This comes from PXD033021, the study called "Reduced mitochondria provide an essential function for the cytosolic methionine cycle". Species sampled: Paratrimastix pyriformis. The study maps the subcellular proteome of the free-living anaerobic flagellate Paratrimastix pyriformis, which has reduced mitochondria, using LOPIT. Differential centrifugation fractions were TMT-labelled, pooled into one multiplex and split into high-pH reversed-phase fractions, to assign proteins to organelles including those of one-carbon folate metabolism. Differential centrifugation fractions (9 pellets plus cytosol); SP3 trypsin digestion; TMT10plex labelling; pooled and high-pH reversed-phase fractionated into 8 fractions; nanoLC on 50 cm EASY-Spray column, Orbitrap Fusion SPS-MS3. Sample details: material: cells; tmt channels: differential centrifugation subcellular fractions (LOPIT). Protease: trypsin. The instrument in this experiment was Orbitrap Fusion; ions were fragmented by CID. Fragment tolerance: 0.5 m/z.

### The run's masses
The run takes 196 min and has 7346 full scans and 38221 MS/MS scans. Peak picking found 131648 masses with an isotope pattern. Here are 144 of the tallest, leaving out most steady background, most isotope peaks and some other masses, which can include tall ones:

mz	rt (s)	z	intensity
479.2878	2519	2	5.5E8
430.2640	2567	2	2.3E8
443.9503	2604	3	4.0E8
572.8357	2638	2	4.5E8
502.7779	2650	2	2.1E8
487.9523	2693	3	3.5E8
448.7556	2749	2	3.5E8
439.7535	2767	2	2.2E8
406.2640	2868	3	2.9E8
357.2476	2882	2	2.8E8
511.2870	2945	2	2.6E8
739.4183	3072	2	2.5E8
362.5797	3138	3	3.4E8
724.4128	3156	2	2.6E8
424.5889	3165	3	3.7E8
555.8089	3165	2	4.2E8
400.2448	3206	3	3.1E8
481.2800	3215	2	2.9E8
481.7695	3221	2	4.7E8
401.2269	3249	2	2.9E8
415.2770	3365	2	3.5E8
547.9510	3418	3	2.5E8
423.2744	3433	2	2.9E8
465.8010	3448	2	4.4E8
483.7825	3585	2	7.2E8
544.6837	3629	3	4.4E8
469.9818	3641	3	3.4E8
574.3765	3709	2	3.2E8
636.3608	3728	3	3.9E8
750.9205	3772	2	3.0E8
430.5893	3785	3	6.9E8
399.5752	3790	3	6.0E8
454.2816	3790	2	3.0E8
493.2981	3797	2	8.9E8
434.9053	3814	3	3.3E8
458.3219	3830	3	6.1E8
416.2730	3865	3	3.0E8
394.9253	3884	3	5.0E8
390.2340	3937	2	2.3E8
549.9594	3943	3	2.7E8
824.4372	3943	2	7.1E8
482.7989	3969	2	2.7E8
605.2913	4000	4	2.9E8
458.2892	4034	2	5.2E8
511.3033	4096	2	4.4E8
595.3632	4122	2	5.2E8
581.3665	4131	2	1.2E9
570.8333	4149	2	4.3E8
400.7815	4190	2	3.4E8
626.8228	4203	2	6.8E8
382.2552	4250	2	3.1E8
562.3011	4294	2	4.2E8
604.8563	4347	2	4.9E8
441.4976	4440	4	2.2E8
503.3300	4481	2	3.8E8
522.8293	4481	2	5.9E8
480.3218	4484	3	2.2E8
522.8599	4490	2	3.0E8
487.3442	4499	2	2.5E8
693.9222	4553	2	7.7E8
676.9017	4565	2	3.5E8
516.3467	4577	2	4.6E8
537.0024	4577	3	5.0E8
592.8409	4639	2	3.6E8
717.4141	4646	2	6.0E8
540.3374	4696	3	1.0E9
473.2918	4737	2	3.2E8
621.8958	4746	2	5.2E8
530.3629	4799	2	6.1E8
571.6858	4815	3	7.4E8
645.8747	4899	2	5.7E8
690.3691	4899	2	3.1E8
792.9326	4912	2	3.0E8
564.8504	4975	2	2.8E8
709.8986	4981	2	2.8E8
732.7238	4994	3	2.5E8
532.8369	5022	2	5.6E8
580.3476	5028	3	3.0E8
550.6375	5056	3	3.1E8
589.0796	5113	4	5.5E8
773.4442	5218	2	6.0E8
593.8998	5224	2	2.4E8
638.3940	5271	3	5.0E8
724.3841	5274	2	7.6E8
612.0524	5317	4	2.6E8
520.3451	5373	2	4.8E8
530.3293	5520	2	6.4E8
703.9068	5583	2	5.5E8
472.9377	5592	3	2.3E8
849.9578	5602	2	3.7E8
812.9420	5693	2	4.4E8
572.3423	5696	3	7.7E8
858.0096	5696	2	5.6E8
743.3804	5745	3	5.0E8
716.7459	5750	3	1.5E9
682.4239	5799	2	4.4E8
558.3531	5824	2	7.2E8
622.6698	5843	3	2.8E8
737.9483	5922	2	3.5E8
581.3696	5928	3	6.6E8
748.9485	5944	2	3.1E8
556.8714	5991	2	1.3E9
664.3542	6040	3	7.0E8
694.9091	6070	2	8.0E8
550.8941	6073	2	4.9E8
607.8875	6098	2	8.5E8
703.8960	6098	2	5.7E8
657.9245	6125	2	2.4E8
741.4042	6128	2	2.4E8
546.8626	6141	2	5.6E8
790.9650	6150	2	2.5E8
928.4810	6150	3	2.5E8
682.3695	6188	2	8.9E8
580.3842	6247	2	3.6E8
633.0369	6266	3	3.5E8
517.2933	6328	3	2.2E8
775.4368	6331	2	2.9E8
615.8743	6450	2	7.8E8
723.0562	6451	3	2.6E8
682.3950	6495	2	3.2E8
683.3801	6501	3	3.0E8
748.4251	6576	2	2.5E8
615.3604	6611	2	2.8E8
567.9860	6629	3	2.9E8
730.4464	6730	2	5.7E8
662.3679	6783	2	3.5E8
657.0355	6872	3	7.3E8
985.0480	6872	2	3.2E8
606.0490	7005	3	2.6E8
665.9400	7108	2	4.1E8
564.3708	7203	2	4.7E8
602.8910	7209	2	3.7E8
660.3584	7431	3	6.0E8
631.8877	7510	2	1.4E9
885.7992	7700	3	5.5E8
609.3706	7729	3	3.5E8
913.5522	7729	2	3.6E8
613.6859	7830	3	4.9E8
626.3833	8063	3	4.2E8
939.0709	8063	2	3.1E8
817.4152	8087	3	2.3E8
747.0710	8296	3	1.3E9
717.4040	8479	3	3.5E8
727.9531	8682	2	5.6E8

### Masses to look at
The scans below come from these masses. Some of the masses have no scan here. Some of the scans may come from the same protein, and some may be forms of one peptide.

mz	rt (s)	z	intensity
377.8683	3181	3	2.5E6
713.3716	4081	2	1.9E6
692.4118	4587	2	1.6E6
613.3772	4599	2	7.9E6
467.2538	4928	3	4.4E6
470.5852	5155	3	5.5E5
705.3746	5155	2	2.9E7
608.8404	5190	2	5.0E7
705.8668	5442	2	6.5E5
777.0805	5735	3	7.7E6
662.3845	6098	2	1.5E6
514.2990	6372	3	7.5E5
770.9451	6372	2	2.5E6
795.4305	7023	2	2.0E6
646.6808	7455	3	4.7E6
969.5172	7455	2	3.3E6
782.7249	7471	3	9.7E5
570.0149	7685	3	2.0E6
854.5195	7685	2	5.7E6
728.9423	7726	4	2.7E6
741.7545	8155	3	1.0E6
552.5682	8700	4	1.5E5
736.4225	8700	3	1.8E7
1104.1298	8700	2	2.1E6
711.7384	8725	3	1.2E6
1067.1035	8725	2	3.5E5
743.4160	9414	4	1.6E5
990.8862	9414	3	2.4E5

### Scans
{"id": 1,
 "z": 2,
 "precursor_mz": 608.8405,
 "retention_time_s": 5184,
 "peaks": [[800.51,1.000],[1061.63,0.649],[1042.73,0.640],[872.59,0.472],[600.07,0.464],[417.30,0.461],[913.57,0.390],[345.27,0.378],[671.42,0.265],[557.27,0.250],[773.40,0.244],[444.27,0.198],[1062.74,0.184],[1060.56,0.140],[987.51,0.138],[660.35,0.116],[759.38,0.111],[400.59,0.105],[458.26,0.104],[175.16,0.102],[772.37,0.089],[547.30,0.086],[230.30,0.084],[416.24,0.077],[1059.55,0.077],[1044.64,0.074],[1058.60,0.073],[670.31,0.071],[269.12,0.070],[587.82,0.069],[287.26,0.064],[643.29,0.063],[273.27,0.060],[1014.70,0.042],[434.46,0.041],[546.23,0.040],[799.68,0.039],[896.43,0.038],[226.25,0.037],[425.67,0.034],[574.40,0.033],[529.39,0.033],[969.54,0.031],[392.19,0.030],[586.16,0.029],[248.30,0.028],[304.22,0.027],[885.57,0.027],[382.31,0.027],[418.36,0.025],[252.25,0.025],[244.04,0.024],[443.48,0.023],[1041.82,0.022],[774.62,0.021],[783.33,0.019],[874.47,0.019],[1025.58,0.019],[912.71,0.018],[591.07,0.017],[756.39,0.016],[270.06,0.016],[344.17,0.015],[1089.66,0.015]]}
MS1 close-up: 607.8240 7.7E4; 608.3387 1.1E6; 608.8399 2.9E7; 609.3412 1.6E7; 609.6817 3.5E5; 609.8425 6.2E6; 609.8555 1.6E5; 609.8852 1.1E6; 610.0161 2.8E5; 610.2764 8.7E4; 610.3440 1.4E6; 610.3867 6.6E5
Interpreted peaks:
175.16	y1 +R
304.22	y2 +E
417.30	y3 +I
660.35	y5 +NE
773.40	y6 +L
872.59	y7 +V
345.27	b1 +[+229.1629]-D
444.27	b2 +V
557.27	b3 +L
671.42	b4 +N
800.51	b5 +E
913.57	b6 +I
1042.73	b7 +E
287.26	y2-NH3
756.39	y6-NH3
1025.58	b7-NH3
416.24	a2
885.57	a6
1014.70	a7
600.07	parent-H2O++
418.36	y3 isotope
Peptide: [+229.1629]-DVLNEIER [confident, 99%]
Protein: T-complex protein 1 subunit gamma (PAPYR_254, A0ABQ8UV95)

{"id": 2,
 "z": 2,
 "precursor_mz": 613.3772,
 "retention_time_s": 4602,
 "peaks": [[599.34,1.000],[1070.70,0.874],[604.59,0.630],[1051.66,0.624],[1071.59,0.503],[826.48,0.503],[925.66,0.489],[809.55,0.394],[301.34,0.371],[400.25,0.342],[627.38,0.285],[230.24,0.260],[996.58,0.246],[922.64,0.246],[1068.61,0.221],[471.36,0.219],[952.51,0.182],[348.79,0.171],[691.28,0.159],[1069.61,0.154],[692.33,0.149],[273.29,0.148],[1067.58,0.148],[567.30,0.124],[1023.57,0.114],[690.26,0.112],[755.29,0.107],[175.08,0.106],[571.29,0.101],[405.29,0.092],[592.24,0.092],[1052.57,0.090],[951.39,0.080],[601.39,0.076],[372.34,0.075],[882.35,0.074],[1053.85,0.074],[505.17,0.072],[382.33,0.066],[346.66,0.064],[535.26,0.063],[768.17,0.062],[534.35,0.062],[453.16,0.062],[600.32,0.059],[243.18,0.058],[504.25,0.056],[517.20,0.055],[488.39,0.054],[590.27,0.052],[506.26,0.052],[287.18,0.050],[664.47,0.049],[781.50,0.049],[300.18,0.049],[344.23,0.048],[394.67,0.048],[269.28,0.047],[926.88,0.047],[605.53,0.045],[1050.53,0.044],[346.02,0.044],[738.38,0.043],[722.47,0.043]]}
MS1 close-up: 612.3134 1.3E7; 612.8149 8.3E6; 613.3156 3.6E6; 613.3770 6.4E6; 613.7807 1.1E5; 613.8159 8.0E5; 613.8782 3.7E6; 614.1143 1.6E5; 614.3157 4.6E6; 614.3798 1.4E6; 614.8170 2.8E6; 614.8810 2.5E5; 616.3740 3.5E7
Interpreted peaks:
175.08	y1 +R
627.38	y5
826.48	y7 +AQ
925.66	y8 +V
301.34	b1 +[+229.1629]-A
400.25	b2 +V
471.36	b3 +A
599.34	b4 +Q
809.55	b6 +PL
922.64	b7 +L
1051.66	b8 +E
287.18	y2-NH3
738.38	y6-NH3
382.33	b2-H2O
273.29	a1
372.34	a2
781.50	a6
604.59	parent-H2O++
600.32	b4 isotope
1052.57	b8 isotope
Peptide: [+229.1629]-AVAQPLLER [confident, 99%]
Protein: T-complex protein 1 subunit gamma (PAPYR_254, A0ABQ8UV95)

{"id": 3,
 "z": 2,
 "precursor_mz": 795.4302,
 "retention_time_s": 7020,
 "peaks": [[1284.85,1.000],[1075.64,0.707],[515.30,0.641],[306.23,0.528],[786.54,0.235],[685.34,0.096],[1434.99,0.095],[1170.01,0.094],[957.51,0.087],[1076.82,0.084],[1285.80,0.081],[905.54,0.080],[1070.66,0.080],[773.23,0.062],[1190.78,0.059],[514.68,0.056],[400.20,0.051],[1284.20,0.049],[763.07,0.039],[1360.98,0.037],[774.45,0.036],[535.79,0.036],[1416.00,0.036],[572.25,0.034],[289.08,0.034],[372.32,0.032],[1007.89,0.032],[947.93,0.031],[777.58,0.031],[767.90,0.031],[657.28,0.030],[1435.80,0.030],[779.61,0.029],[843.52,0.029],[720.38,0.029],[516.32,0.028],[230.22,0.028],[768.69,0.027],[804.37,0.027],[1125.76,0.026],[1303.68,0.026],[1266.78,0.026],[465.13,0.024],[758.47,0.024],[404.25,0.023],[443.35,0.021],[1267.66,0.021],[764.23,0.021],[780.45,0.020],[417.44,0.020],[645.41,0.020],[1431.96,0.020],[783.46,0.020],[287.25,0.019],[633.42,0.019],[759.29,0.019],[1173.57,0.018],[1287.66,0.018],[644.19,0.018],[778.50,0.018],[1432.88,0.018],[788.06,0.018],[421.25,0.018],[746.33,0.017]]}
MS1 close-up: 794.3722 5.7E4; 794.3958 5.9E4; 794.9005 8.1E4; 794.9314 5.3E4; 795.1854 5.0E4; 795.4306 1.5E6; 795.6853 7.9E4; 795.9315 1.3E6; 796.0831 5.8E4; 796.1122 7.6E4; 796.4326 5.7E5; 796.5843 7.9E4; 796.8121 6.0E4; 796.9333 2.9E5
Interpreted peaks:
306.23	y2 +MR
421.25	y3 +D
633.42	y5 +IV
804.37	y7 +GN
905.54	y8 +T
1075.64	y10 +GL
1190.78	y11 +D
1303.68	y12 +L
287.25	b1 +[+229.1629]-G
400.20	b2 +L
515.30	b3 +D
572.25	b4 +G
685.34	b5 +L
843.52	b7 +TG
957.51	b8 +N
1070.66	b9 +I
1170.01	b10 +V
1284.85	b11 +D
1416.00	b12 +M
404.25	y3-NH3
1266.78	b11-H2O
372.32	a2
758.47	a6
516.32	b3 isotope
1076.82	y10 isotope
1285.80	b11 isotope
Peptide: [+229.1629]-GLDGLTGNIVDMR [confident, 99%]
Protein: T-complex protein 1 subunit gamma (PAPYR_254, A0ABQ8UV95)

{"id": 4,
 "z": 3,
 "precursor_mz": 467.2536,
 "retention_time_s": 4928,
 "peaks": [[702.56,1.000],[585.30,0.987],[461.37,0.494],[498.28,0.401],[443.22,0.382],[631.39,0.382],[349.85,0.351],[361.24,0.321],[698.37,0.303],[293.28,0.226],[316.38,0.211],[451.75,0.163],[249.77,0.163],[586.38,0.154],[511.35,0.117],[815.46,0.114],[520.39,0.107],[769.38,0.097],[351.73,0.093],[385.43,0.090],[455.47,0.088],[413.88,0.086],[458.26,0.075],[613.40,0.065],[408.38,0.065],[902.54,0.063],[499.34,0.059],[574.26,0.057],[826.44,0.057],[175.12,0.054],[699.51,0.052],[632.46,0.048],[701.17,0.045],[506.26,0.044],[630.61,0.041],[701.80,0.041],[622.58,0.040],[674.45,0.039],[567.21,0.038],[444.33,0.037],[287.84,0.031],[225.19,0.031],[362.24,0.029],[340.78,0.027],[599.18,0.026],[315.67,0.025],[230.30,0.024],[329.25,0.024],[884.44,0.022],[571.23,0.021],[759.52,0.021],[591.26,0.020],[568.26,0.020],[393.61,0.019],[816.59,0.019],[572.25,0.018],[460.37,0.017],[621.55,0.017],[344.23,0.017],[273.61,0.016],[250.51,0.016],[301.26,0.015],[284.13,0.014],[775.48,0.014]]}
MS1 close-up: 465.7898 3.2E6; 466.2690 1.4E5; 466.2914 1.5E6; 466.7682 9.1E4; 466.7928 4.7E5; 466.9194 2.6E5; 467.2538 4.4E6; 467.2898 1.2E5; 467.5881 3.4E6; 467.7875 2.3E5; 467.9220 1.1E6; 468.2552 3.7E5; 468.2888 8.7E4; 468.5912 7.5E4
Interpreted peaks:
175.12	y1 +R
361.24	y2 +W
498.28	y3 +H
249.77	y3++
585.30	y4 +S
293.28	y4++
698.37	y5 +L
349.85	y5++
769.38	y6 +A
385.43	y6++
826.44	y7 +G
413.88	y7++
329.25	b1 +[+229.1629]-V
443.22	b2 +N
574.26	b3 +M
631.39	b4 +G
316.38	b4++
351.73	b5++ +A
815.46	b6 +L
408.38	b6++
902.54	b7 +S
451.75	b7++
520.39	b8++ +H
567.21	y4-H2O
511.35	b8-H2O++
461.37	parent-H2O+++
362.24	y2 isotope
444.33	b2 isotope
499.34	y3 isotope
586.38	y4 isotope
632.46	b4 isotope
699.51	y5 isotope
816.59	b6 isotope
Peptide: [+229.1629]-VNMGALSHWR [confident, 99%]
Protein: Ubiquitin-conjugating enzyme (PAPYR_10118, A0ABQ8UAI9)

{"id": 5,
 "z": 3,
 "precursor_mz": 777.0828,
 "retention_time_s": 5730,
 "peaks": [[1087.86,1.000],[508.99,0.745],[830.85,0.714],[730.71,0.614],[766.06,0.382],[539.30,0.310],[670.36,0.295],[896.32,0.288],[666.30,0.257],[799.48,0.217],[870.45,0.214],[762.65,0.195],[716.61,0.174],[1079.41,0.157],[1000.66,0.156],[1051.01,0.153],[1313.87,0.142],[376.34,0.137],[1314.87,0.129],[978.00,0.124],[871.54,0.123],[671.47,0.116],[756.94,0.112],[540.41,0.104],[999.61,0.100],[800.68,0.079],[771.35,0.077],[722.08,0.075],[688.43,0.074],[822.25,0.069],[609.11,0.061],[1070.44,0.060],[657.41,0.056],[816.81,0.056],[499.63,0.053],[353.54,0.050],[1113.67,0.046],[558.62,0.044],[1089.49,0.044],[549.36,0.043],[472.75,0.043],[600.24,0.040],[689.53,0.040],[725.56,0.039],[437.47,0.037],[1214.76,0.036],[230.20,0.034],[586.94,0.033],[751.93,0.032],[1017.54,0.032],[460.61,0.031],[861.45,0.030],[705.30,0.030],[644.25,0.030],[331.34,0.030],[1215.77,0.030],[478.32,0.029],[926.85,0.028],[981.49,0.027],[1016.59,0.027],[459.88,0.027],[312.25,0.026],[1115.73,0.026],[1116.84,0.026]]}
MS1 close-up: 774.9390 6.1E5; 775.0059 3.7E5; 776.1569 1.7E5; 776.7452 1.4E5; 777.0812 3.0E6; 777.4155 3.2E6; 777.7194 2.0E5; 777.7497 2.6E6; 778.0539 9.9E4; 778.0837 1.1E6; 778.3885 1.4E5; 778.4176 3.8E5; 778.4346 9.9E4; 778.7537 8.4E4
Interpreted peaks:
376.34	y1 +K[+229.1629]
539.30	y2 +Y
670.36	y3 +M
799.48	y4 +E
870.45	y5 +A
999.61	y6 +E
1113.67	y7 +N
1214.76	y8 +T
1313.87	y9 +V
926.85	y14++
331.34	b1 +[+229.1629]-T
478.32	b2 +F
549.36	b3 +A
1016.59	b7
508.99	b7++
1115.73	b8 +V
558.62	b8++
609.11	b9++ +T
666.30	b10++ +N
730.71	b11++ +E
766.06	b12++ +A
830.85	b13++ +E
896.32	b14++ +M
981.49	y6-H2O
688.43	b4-NH3
756.94	b12-H2O++
771.35	parent-H2O+++
540.41	y2 isotope
671.47	y3 isotope
689.53	b4-NH3 isotope
800.68	y4 isotope
871.54	y5 isotope
1215.77	y8 isotope
1314.87	y9 isotope
Peptide: [+229.1629]-TFARPVDVTNEAEMYK[+229.1629] [confident, 99%]
Protein: T-complex protein 1 subunit gamma (PAPYR_254, A0ABQ8UV95)

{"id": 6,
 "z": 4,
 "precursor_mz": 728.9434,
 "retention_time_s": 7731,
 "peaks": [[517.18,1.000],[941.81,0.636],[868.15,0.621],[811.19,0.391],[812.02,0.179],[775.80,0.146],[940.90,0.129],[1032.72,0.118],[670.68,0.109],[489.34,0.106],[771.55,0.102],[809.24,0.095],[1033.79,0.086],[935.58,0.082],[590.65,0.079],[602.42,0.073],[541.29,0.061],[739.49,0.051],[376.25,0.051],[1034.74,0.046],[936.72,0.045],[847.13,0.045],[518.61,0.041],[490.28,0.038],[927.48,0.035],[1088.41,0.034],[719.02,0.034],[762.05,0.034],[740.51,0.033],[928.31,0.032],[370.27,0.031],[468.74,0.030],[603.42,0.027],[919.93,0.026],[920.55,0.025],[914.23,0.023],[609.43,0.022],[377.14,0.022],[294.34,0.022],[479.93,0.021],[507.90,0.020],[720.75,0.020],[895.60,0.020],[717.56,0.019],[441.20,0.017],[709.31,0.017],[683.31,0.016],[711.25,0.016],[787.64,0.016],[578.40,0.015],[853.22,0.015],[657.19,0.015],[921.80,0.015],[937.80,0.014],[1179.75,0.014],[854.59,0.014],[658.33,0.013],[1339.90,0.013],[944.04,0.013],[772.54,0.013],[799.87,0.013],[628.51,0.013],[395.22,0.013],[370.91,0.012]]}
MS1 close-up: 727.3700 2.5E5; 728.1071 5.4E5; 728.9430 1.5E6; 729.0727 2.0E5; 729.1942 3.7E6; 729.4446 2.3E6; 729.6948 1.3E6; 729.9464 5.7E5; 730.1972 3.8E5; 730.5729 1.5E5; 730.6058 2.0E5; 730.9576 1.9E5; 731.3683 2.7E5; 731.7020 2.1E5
Interpreted peaks:
376.25	y1 +K[+229.1629]
489.34	y2 +L
602.42	y3 +L
739.49	y4 +H
370.27	y4++
935.58	y6 +PV
1032.72	y7 +P
517.18	y7++
670.68	b11++
719.02	b12++ +P
775.80	b13++ +L
811.19	b14++ +A
940.90	b16++ +IF
771.55	b20+++
809.24	b21+++ +L
541.29	b3-H2O
490.28	y2 isotope
603.42	y3 isotope
936.72	y6 isotope
1033.79	y7 isotope
Peptide: [+229.1629]-EVTRPLQAGSAPLAIFPPVHLLK[+229.1629] [confident, 99%]
Protein: Nucleolar complex protein 4 (PAPYR_1605, A0ABQ8URZ4)

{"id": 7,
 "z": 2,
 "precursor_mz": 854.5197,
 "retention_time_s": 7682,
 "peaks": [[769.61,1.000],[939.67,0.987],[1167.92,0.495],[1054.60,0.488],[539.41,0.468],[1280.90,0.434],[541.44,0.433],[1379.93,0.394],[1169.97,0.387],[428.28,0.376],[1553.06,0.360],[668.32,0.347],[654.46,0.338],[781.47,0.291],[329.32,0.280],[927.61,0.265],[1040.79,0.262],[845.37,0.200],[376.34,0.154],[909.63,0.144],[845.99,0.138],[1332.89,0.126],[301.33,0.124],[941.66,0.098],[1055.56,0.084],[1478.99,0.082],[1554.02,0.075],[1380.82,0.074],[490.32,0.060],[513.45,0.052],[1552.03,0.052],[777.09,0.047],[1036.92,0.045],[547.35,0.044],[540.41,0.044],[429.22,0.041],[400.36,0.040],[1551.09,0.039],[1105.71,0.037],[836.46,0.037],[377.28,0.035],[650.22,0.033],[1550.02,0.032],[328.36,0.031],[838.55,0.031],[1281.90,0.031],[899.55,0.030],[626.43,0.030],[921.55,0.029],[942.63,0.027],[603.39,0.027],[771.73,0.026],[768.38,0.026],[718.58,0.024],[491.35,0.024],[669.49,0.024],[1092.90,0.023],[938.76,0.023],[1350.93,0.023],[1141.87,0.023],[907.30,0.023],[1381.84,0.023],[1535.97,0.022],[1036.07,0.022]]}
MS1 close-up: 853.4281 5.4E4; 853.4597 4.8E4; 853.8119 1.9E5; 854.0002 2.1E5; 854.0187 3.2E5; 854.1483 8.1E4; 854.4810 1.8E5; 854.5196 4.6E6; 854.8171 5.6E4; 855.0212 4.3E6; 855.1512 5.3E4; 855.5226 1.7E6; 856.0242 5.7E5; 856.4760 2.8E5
Interpreted peaks:
376.34	y1 +K[+229.1629]
539.41	y2 +Y
668.32	y3 +E
781.47	y4 +I
939.67	y6 +SA
1054.60	y7 +D
1167.92	y8 +L
1280.90	y9 +L
1379.93	y10 +V
329.32	b1 +[+229.1629]-V
428.28	b2 +V
541.44	b3 +L
654.46	b4 +L
769.61	b5 +D
927.61	b7 +SA
1040.79	b8 +I
1169.97	b9 +E
1332.89	b10 +Y
921.55	y6-H2O
838.55	b6-H2O
909.63	b7-H2O
301.33	a1
400.36	a2
513.45	a3
626.43	a4
899.55	a7
1141.87	a9
845.37	parent-H2O++
377.28	y1 isotope
429.22	b2 isotope
540.41	y2 isotope
669.49	y3 isotope
1055.56	y7 isotope
1281.90	y9 isotope
1380.82	y10 isotope
Peptide: [+229.1629]-VVLLDSAIEYK[+229.1629] [confident, 99%]
Protein: T-complex protein 1 subunit gamma (PAPYR_254, A0ABQ8UV95)

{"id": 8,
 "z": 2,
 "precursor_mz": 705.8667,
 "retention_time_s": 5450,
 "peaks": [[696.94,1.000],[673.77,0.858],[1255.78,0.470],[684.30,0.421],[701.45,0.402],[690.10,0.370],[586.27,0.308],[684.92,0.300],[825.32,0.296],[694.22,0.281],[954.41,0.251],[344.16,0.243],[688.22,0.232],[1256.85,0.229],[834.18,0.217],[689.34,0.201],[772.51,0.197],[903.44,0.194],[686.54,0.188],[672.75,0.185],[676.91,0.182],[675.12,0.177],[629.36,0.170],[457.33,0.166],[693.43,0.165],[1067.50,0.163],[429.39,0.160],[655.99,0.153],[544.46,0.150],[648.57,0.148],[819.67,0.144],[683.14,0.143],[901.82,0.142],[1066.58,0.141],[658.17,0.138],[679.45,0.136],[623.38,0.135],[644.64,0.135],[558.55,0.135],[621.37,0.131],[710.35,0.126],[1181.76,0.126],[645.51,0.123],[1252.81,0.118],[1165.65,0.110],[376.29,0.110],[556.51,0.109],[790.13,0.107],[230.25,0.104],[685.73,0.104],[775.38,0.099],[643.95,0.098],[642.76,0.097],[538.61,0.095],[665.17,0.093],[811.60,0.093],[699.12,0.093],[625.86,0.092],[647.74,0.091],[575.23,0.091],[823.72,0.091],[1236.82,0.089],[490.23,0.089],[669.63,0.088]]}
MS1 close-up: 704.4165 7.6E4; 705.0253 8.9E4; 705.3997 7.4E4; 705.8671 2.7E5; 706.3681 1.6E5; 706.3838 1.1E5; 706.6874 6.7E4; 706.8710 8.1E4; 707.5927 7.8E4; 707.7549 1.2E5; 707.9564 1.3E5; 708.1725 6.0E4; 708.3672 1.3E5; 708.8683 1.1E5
Interpreted peaks:
710.35	y6
825.32	y7 +D
954.41	y8 +Q[+0.9840]
1067.50	y9 +L
344.16	b1 +[+229.1629]-N
457.33	b2 +L
586.27	b3 +Q[+0.9840]
701.45	b4 +D
772.51	b5 +A
903.44	b6 +M
1066.58	b7 +Y
1165.65	b8 +V
490.23	y4-H2O
684.30	b4-NH3
429.39	a2
696.94	parent-H2O++
Peptide: [+229.1629]-NLQ[+0.9840]DAMYVAR [confident, 99%]
Protein: T-complex protein 1 subunit gamma (PAPYR_254, A0ABQ8UV95)

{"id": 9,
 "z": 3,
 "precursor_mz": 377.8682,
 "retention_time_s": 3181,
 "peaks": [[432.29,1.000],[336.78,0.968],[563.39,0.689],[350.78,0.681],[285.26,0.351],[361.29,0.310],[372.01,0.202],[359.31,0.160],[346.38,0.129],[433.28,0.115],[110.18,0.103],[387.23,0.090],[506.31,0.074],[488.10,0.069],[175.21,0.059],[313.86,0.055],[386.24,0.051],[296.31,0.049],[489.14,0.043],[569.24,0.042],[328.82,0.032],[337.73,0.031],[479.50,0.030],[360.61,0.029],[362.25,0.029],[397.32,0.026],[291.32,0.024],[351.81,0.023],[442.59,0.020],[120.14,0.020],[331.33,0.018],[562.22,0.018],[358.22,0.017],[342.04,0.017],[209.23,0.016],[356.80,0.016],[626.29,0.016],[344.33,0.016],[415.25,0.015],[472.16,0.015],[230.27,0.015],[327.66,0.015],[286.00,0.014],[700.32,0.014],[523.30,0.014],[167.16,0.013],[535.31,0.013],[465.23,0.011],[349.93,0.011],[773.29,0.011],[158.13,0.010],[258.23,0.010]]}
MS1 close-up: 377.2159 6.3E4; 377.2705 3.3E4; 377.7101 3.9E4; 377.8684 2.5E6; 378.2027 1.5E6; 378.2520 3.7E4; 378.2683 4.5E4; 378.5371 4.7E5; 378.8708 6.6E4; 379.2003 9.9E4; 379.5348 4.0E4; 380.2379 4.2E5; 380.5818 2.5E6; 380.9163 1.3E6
Interpreted peaks:
175.21	y1 +R
361.29	y2 +W
432.29	y3 +A
569.24	y4 +H
285.26	y4++
313.86	y5++ +G
387.23	y6++ +F
359.31	b1 +[+229.1629]-E
506.31	b2 +F
563.39	b3 +G
350.78	b4++ +H
386.24	b5++ +A
479.50	b6++ +W
372.01	parent-H2O+++
110.18	H immonium
120.14	F immonium
362.25	y2 isotope
433.28	y3 isotope
Peptide: [+229.1629]-EFGHAWR [confident, 99%]
Protein: Nucleolar complex protein 4 (PAPYR_1605, A0ABQ8URZ4)

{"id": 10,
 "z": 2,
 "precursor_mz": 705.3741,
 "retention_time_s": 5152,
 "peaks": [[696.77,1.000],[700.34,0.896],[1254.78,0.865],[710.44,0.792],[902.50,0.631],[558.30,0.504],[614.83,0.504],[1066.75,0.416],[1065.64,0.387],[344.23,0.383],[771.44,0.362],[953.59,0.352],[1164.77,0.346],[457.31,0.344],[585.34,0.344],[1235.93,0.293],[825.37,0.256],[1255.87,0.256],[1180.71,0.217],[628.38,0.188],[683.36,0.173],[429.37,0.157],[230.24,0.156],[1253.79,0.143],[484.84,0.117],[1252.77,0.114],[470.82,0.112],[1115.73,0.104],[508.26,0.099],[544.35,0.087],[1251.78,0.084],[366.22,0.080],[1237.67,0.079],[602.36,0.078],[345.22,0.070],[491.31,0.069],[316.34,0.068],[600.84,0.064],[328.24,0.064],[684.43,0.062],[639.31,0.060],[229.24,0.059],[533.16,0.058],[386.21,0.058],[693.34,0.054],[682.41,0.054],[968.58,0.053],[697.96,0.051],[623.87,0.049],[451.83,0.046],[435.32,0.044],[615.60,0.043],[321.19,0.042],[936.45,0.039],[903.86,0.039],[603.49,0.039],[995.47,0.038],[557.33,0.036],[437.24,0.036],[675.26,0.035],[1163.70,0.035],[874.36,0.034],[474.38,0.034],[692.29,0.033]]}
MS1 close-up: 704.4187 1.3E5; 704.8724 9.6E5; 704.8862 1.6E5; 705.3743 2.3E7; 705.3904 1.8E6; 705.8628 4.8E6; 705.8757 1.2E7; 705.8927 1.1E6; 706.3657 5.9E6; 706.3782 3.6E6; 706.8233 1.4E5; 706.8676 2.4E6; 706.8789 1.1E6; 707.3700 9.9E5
Against scan 8, the neutral mass is about 0.99 Da lighter. Recurring here: scan 8's b1, b2, y6 and y7.
Interpreted peaks:
508.26	y4
639.31	y5 +M
710.44	y6 +A
825.37	y7 +D
953.59	y8 +Q
1066.75	y9 +L
344.23	b1 +[+229.1629]-N
457.31	b2 +L
585.34	b3 +Q
700.34	b4 +D
771.44	b5 +A
902.50	b6 +M
1065.64	b7 +Y
1164.77	b8 +V
229.24	y2-NH3
328.24	y3-NH3
491.31	y4-NH3
693.34	y6-NH3
936.45	y8-NH3
682.41	b4-H2O
683.36	b4-NH3
316.34	a1
429.37	a2
557.33	a3
696.77	parent-H2O++
684.43	b4-NH3 isotope
Peptide: [+229.1629]-NLQDAMYVAR [confident, 99%]
Protein: T-complex protein 1 subunit gamma (PAPYR_254, A0ABQ8UV95)

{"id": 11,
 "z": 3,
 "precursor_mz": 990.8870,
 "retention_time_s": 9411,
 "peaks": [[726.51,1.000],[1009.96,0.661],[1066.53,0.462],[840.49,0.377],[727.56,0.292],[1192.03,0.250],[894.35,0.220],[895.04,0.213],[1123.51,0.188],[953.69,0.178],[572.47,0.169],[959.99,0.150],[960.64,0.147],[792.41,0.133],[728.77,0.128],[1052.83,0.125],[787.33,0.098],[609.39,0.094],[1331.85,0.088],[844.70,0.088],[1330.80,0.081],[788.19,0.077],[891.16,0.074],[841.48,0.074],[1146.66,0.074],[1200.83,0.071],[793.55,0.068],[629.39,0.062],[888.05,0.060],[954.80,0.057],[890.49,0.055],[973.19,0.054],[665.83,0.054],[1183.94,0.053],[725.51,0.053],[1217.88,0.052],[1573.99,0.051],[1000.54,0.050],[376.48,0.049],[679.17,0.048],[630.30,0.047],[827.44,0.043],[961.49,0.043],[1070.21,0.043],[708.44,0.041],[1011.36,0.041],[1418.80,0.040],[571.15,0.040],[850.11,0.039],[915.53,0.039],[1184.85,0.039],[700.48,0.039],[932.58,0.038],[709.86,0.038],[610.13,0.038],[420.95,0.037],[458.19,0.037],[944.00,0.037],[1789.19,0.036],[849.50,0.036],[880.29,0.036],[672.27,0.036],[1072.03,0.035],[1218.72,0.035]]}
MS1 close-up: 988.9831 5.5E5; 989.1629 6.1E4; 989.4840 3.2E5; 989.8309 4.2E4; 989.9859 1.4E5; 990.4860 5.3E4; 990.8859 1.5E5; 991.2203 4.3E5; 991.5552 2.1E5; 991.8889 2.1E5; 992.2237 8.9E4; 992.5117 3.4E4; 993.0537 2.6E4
Interpreted peaks:
376.48	y1 +K[+229.1629]
572.47	y3 +PV
629.39	y4 +G
726.51	y5 +P
840.49	y6 +N
420.95	y6++
953.69	y7 +I
792.41	b6
849.50	b7 +G
609.39	b11++
1330.80	b12 +L
1573.99	b15 +SGV
787.33	b15++
844.70	b16++ +D
894.35	b17++ +V
959.99	b18++ +M
1009.96	b19++ +V
1066.53	b20++ +I
1123.51	b21++ +N
708.44	y5-H2O
700.48	b13-H2O++
1000.54	b19-H2O++
1052.83	y8 or y19-H2O++
727.56	y5 isotope
793.55	b6 isotope
841.48	y6 isotope
954.80	y7 isotope
Peptide: [+229.1629]-SFGSALGPEAALSGVDVMVINPGPVK[+229.1629] [confident, 99%]
Protein: Short-chain dehydrogenase (PAPYR_2070, A0ABQ8UQR6)

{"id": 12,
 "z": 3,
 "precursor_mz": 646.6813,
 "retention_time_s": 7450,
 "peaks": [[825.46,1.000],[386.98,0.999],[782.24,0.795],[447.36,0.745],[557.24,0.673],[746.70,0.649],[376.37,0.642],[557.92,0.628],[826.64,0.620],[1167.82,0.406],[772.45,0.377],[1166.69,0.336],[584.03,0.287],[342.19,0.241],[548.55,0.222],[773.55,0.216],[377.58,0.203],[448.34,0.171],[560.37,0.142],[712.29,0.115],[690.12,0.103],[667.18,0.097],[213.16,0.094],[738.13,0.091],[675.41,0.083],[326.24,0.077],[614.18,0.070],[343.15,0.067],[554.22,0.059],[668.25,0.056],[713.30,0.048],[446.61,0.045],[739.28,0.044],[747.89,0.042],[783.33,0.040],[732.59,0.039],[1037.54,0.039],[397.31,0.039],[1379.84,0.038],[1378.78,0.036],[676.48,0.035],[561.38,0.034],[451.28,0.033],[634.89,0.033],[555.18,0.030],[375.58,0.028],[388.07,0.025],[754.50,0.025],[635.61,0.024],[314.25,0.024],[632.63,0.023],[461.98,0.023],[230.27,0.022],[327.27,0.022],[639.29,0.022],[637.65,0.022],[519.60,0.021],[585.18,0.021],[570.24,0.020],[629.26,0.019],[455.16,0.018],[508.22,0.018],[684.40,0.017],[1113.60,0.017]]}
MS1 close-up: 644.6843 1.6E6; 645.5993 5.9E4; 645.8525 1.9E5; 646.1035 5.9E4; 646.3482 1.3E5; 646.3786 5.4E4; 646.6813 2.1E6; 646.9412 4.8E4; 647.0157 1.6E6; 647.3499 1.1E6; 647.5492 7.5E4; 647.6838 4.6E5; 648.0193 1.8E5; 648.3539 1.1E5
Interpreted peaks:
376.37	y1 +K[+229.1629]
447.36	y2 +A
560.37	y3 +L
675.41	y4 +D
772.45	y5 +P
386.98	y5++
451.28	y6++ +E
1113.60	y8 +PD
557.24	y8++
508.22	b2 +[+229.1629]-YD
712.29	b4 +GF
825.46	b5 +L
461.98	b6++ +P
1037.54	b7 +D
1166.69	b8 +E
584.03	b8++
1378.78	b10 +PD
690.12	b10++
746.70	b11++ +L
782.24	b12++ +A
754.50	y5-H2O
548.55	y8-H2O++
448.34	y2 isotope
561.38	y3 isotope
676.48	y4 isotope
713.30	b4 isotope
826.64	b5 isotope
1379.84	b10 isotope
Peptide: [+229.1629]-YDGFLPDEPDLAK[+229.1629] [confident, 99%]
Protein: Nucleolar complex protein 4 (PAPYR_1605, A0ABQ8URZ4)

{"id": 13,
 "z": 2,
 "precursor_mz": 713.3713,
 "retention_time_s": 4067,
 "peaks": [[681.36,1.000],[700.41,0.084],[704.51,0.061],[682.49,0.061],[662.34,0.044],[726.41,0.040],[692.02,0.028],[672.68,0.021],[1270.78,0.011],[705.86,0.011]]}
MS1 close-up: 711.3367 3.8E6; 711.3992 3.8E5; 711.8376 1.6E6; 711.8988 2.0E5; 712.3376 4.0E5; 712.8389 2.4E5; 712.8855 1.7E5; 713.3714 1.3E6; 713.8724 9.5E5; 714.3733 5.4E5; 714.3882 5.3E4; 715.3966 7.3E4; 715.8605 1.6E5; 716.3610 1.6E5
Interpreted peaks:
726.41	y6
700.41	b4
704.51	parent-H2O++
Peptide: [+229.1629]-NLQDAM[+15.9949]YVAR [possible, 60%]
Protein: T-complex protein 1 subunit gamma (PAPYR_254, A0ABQ8UV95), if the peptide is right

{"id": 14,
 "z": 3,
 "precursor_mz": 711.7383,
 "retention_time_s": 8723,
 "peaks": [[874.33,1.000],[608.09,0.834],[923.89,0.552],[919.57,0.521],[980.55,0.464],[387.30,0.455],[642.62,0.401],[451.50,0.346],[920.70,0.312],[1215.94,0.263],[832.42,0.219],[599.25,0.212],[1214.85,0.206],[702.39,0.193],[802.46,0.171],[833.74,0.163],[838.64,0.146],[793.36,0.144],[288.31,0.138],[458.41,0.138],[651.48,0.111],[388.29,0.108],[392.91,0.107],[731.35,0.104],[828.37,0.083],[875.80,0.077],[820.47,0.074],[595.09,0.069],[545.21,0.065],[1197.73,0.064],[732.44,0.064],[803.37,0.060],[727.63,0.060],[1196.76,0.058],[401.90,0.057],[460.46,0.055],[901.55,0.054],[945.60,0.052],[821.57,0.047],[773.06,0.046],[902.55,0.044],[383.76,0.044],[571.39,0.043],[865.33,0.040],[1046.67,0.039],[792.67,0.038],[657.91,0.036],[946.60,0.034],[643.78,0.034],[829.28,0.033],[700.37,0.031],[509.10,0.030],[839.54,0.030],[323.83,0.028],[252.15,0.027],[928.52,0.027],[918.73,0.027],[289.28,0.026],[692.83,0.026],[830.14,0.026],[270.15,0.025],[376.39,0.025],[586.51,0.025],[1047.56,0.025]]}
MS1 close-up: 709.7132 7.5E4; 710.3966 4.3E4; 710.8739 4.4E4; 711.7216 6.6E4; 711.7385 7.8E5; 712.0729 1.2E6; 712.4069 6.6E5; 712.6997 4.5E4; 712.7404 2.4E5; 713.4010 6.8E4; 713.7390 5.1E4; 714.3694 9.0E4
Interpreted peaks:
288.31	y2 +IR
387.30	y3 +V
458.41	y4 +A
571.39	y5 +L
731.35	y6 +C[+57.0215]
832.42	y7 +T
945.60	y8 +L
1046.67	y9 +T
1214.85	y11 +PA
608.09	y11++
820.47	b6
919.57	b7 +V
595.09	b10++ +PAT
651.48	b11++ +L
702.39	b12++ +T
838.64	b14++ +C[+57.0215]L
874.33	b15++ +A
923.89	b16++ +V
1196.76	y11-H2O
802.46	b6-H2O
901.55	b7-H2O
642.62	b11-H2O++
599.25	y11-H2O++ or y11-NH3++
388.29	y3 isotope
732.44	y6 isotope
803.37	b6-H2O isotope
821.57	b6 isotope
920.70	b7 isotope
946.60	y8 isotope
1047.56	y9 isotope
Peptide: [+229.1629]-LAMTSSVPATLTC[+57.0215]LAVIR [confident, 99%]
Protein: Nucleolar complex protein 4 (PAPYR_1605, A0ABQ8URZ4)

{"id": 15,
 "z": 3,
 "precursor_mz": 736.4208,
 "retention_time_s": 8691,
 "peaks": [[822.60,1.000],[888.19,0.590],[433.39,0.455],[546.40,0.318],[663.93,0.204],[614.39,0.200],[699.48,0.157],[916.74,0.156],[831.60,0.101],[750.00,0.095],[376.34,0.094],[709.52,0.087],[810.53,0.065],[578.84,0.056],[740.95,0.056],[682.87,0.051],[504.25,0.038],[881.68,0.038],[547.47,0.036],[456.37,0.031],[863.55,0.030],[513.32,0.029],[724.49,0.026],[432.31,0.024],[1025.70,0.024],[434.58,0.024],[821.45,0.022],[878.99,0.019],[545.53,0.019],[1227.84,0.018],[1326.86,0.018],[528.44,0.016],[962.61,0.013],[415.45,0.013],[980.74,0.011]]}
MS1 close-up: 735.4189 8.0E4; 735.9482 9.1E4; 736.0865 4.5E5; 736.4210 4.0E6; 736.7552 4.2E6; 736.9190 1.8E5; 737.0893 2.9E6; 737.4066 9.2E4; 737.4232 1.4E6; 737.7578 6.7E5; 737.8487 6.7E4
Interpreted peaks:
376.34	y1 +K[+229.1629]
433.39	y2 +G
546.40	y3 +L
709.52	y4 +Y
810.53	y5 +T
881.68	y6 +A
980.74	y7 +V
456.37	b2 +[+229.1629]-LL
724.49	b6
1025.70	b9 +ATE
513.32	b9++
578.84	b10++ +M
614.39	b11++ +A
1326.86	b12 +V
663.93	b12++
699.48	b13++ +A
750.00	b14++ +T
831.60	b15++ +Y
888.19	b16++ +L
916.74	b17++ +G
528.44	y3-H2O
863.55	y6-H2O
740.95	b14-H2O++
822.60	b15-H2O++
434.58	y2 isotope
547.47	y3 isotope
Peptide: [+229.1629]-LLPGGGATEMAVATYLGK[+229.1629] [confident, 99%]
Protein: T-complex protein 1 subunit gamma (PAPYR_254, A0ABQ8UV95)

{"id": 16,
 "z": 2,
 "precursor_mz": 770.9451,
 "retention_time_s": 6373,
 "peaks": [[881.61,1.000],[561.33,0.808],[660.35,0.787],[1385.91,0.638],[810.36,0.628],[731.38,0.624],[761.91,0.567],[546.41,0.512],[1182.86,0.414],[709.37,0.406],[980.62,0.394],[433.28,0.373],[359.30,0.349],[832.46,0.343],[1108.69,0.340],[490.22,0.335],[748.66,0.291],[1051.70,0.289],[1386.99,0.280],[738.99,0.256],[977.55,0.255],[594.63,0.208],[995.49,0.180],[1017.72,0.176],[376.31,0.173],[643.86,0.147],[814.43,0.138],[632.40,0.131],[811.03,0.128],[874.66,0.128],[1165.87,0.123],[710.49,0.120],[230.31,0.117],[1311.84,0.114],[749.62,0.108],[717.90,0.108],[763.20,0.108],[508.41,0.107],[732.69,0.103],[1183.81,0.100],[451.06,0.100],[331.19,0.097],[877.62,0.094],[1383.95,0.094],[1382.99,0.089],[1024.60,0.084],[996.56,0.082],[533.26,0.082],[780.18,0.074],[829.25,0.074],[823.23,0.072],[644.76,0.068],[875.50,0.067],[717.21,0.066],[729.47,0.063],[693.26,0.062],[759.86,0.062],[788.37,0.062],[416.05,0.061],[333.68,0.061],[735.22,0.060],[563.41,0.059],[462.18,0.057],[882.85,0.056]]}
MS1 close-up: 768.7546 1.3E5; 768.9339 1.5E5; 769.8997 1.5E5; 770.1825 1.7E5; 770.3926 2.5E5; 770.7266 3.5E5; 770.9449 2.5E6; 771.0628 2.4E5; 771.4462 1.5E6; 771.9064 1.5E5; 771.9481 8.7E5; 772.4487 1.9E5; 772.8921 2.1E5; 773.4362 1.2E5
Relative to scan 15, the neutral mass is about 666.36 Da lighter. Shared peaks include scan 15's y1, y2, y3, y4, y5, y6 and y7. Shifted by that mass: scan 15's b9 to 359.30 (b1 here), b12 to 660.35 (b4 here).
Interpreted peaks:
376.31	y1 +K[+229.1629]
433.28	y2 +G
546.41	y3 +L
709.37	y4 +Y
810.36	y5 +T
881.61	y6 +A
980.62	y7 +V
1051.70	y8 +A
1182.86	y9 +M
359.30	b1 +[+229.1629]-E
490.22	b2 +M
561.33	b3 +A
660.35	b4 +V
731.38	b5 +A
832.46	b6 +T
995.49	b7 +Y
1108.69	b8 +L
814.43	b6-H2O
977.55	b7-H2O
331.19	a1
462.18	a2
533.26	a3
632.40	a4
761.91	parent-H2O++
710.49	y4 isotope
996.56	b7 isotope
1183.81	y9 isotope
Peptide: [+229.1629]-EMAVATYLGK[+229.1629] [confident, 99%]
Protein: T-complex protein 1 subunit gamma (PAPYR_254, A0ABQ8UV95)

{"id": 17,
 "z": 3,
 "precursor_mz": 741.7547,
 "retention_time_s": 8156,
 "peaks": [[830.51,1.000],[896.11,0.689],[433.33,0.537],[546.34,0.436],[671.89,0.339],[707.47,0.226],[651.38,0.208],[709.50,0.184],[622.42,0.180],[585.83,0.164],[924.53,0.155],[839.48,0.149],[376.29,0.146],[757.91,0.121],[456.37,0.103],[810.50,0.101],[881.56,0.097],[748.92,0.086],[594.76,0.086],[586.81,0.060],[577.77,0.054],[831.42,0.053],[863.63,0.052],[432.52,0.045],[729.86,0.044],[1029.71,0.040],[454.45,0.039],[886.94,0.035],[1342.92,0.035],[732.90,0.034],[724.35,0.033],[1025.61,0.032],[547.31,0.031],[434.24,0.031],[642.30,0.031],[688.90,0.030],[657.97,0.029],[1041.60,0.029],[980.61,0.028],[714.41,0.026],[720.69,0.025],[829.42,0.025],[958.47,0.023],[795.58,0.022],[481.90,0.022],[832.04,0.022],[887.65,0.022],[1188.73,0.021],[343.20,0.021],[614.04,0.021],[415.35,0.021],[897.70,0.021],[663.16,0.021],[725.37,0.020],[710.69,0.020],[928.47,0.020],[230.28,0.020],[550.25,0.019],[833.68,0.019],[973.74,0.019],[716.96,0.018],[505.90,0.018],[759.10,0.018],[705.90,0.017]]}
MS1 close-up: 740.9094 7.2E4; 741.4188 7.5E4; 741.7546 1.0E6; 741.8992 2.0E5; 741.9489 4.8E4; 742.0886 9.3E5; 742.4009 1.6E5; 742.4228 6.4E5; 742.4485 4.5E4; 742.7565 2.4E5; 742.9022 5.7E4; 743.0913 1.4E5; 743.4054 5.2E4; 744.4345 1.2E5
Relative to scan 15, the neutral mass is about 16.00 Da heavier. The peaks in common include scan 15's b9, y1, y2, y3, y4, y5, y6 and y7. Moved by the same mass, divided by the ion's charge: scan 15's b11++ to 622.42, b12++ to 671.89, b13++ to 707.47, b14++ to 757.91, b15++ to 839.48.
Interpreted peaks:
376.29	y1 +K[+229.1629]
433.33	y2 +G
546.34	y3 +L
709.50	y4 +Y
810.50	y5 +T
881.56	y6 +A
980.61	y7 +V
343.20	b1 +[+229.1629]-L
456.37	b2 +L
724.35	b6
795.58	b7 +A
1025.61	b9 +TE
622.42	b11++ +M[+15.9949]A
671.89	b12++ +V
707.47	b13++ +A
757.91	b14++ +T
839.48	b15++ +Y
896.11	b16++ +L
924.53	b17++ +G
415.35	y2-H2O
863.63	y6-H2O
748.92	b14-H2O++
830.51	b15-H2O++
434.24	y2 isotope
547.31	y3 isotope
710.69	y4 isotope
Peptide: [+229.1629]-LLPGGGATEM[+15.9949]AVATYLGK[+229.1629] [confident, 99%]
Protein: T-complex protein 1 subunit gamma (PAPYR_254, A0ABQ8UV95)

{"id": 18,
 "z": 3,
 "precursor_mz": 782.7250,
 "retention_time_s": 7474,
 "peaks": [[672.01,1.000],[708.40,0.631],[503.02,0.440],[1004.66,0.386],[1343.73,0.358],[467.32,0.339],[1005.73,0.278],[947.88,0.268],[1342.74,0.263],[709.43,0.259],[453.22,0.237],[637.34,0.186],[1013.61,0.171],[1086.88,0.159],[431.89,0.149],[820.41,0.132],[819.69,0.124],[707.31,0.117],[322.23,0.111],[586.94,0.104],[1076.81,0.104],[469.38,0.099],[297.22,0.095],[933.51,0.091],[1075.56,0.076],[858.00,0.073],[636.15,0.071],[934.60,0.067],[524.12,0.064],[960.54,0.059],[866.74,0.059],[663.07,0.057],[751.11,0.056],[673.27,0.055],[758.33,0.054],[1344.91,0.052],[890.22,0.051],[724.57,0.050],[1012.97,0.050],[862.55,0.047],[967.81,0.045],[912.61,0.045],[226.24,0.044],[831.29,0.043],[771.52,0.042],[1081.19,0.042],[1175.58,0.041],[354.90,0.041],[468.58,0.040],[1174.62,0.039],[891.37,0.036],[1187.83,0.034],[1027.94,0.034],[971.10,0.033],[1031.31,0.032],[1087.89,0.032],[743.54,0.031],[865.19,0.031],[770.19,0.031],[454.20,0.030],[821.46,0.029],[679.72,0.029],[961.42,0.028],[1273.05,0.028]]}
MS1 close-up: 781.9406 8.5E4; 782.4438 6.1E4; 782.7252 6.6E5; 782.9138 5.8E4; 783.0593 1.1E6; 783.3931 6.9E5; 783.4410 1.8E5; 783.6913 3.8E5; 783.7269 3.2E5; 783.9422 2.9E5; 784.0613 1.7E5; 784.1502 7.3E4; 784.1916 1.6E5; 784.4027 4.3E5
Interpreted peaks:
322.23	y2 +FR
453.22	y3 +M
831.29	y6 +C[+57.0215]FA
960.54	y7 +E
1075.56	y8 +D
1174.62	y9 +V
1342.74	y11 +PA
672.01	y11++
707.31	y12++ +A
771.52	y14++ +GA
819.69	y15++ +P
469.38	b3 +[+229.1629]-PAA
637.34	b5 +PA
708.40	b6 +A
862.55	b8 +PG
431.89	b8++
933.51	b9 +A
467.32	b9++
1004.66	b10 +A
503.02	b10++
586.94	b12++ +PA
947.88	b18++
1012.97	b19++ +M
1086.88	b20++ +F
454.20	y3 isotope
709.43	b6 isotope
934.60	b9 isotope
961.42	y7 isotope
1005.73	b10 isotope
Peptide: [+229.1629]-PAAPAAPGAAPAVDEC[+57.0215]FAMFR [confident, 99%]
Protein: Nucleolar complex protein 4 (PAPYR_1605, A0ABQ8URZ4)

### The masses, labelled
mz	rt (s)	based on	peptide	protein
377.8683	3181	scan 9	[+229.1629]-EFGHAWR	Nucleolar complex protein 4 (A0ABQ8URZ4)
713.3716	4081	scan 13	[+229.1629]-NLQDAM[+15.9949]YVAR (uncertain)	T-complex protein 1 subunit gamma (A0ABQ8UV95), if the peptide is right
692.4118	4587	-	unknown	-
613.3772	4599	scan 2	[+229.1629]-AVAQPLLER	T-complex protein 1 subunit gamma (A0ABQ8UV95)
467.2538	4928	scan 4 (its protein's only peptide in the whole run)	[+229.1629]-VNMGALSHWR	Ubiquitin-conjugating enzyme (A0ABQ8UAI9) (rests on one peptide)
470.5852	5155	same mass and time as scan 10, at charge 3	[+229.1629]-NLQDAMYVAR	T-complex protein 1 subunit gamma (A0ABQ8UV95)
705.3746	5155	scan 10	[+229.1629]-NLQDAMYVAR	T-complex protein 1 subunit gamma (A0ABQ8UV95)
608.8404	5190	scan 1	[+229.1629]-DVLNEIER	T-complex protein 1 subunit gamma (A0ABQ8UV95)
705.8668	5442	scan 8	[+229.1629]-NLQ[+0.9840]DAMYVAR	T-complex protein 1 subunit gamma (A0ABQ8UV95)
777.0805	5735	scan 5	[+229.1629]-TFARPVDVTNEAEMYK[+229.1629]	T-complex protein 1 subunit gamma (A0ABQ8UV95)
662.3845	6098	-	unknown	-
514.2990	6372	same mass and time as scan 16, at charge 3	[+229.1629]-EMAVATYLGK[+229.1629]	T-complex protein 1 subunit gamma (A0ABQ8UV95)
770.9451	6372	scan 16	[+229.1629]-EMAVATYLGK[+229.1629]	T-complex protein 1 subunit gamma (A0ABQ8UV95)
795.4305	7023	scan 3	[+229.1629]-GLDGLTGNIVDMR	T-complex protein 1 subunit gamma (A0ABQ8UV95)
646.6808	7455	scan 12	[+229.1629]-YDGFLPDEPDLAK[+229.1629]	Nucleolar complex protein 4 (A0ABQ8URZ4)
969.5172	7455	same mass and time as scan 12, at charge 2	[+229.1629]-YDGFLPDEPDLAK[+229.1629]	Nucleolar complex protein 4 (A0ABQ8URZ4)
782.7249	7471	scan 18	[+229.1629]-PAAPAAPGAAPAVDEC[+57.0215]FAMFR	Nucleolar complex protein 4 (A0ABQ8URZ4)
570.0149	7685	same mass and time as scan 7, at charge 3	[+229.1629]-VVLLDSAIEYK[+229.1629]	T-complex protein 1 subunit gamma (A0ABQ8UV95)
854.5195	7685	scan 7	[+229.1629]-VVLLDSAIEYK[+229.1629]	T-complex protein 1 subunit gamma (A0ABQ8UV95)
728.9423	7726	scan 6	[+229.1629]-EVTRPLQAGSAPLAIFPPVHLLK[+229.1629]	Nucleolar complex protein 4 (A0ABQ8URZ4)
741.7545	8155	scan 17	[+229.1629]-LLPGGGATEM[+15.9949]AVATYLGK[+229.1629]	T-complex protein 1 subunit gamma (A0ABQ8UV95)
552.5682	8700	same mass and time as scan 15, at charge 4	[+229.1629]-LLPGGGATEMAVATYLGK[+229.1629]	T-complex protein 1 subunit gamma (A0ABQ8UV95)
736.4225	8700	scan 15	[+229.1629]-LLPGGGATEMAVATYLGK[+229.1629]	T-complex protein 1 subunit gamma (A0ABQ8UV95)
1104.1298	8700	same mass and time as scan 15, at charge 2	[+229.1629]-LLPGGGATEMAVATYLGK[+229.1629]	T-complex protein 1 subunit gamma (A0ABQ8UV95)
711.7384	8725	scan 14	[+229.1629]-LAMTSSVPATLTC[+57.0215]LAVIR	Nucleolar complex protein 4 (A0ABQ8URZ4)
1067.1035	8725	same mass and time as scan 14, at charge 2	[+229.1629]-LAMTSSVPATLTC[+57.0215]LAVIR	Nucleolar complex protein 4 (A0ABQ8URZ4)
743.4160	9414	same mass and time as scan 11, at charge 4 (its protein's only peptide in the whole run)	[+229.1629]-SFGSALGPEAALSGVDVMVINPGPVK[+229.1629]	Short-chain dehydrogenase (A0ABQ8UQR6) (rests on one peptide)
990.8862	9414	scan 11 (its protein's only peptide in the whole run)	[+229.1629]-SFGSALGPEAALSGVDVMVINPGPVK[+229.1629]	Short-chain dehydrogenase (A0ABQ8UQR6) (rests on one peptide)

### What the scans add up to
- Scans 1, 2, 3, 5, 7, 8, 10, 15, 16 and 17: 8 peptides of T-complex protein 1 subunit gamma (PAPYR_254, A0ABQ8UV95). These scans cover residues 109-117, 141-156, 249-259, 393-410, 418-435 and 494-506 of its 564 residues. Scan 13 may belong here too.
- Scans 6, 9, 12, 14 and 18: 5 peptides of Nucleolar complex protein 4 (PAPYR_1605, A0ABQ8URZ4). These scans cover residues 196-202, 334-351, 403-415, 470-492 and 511-531 of its 531 residues.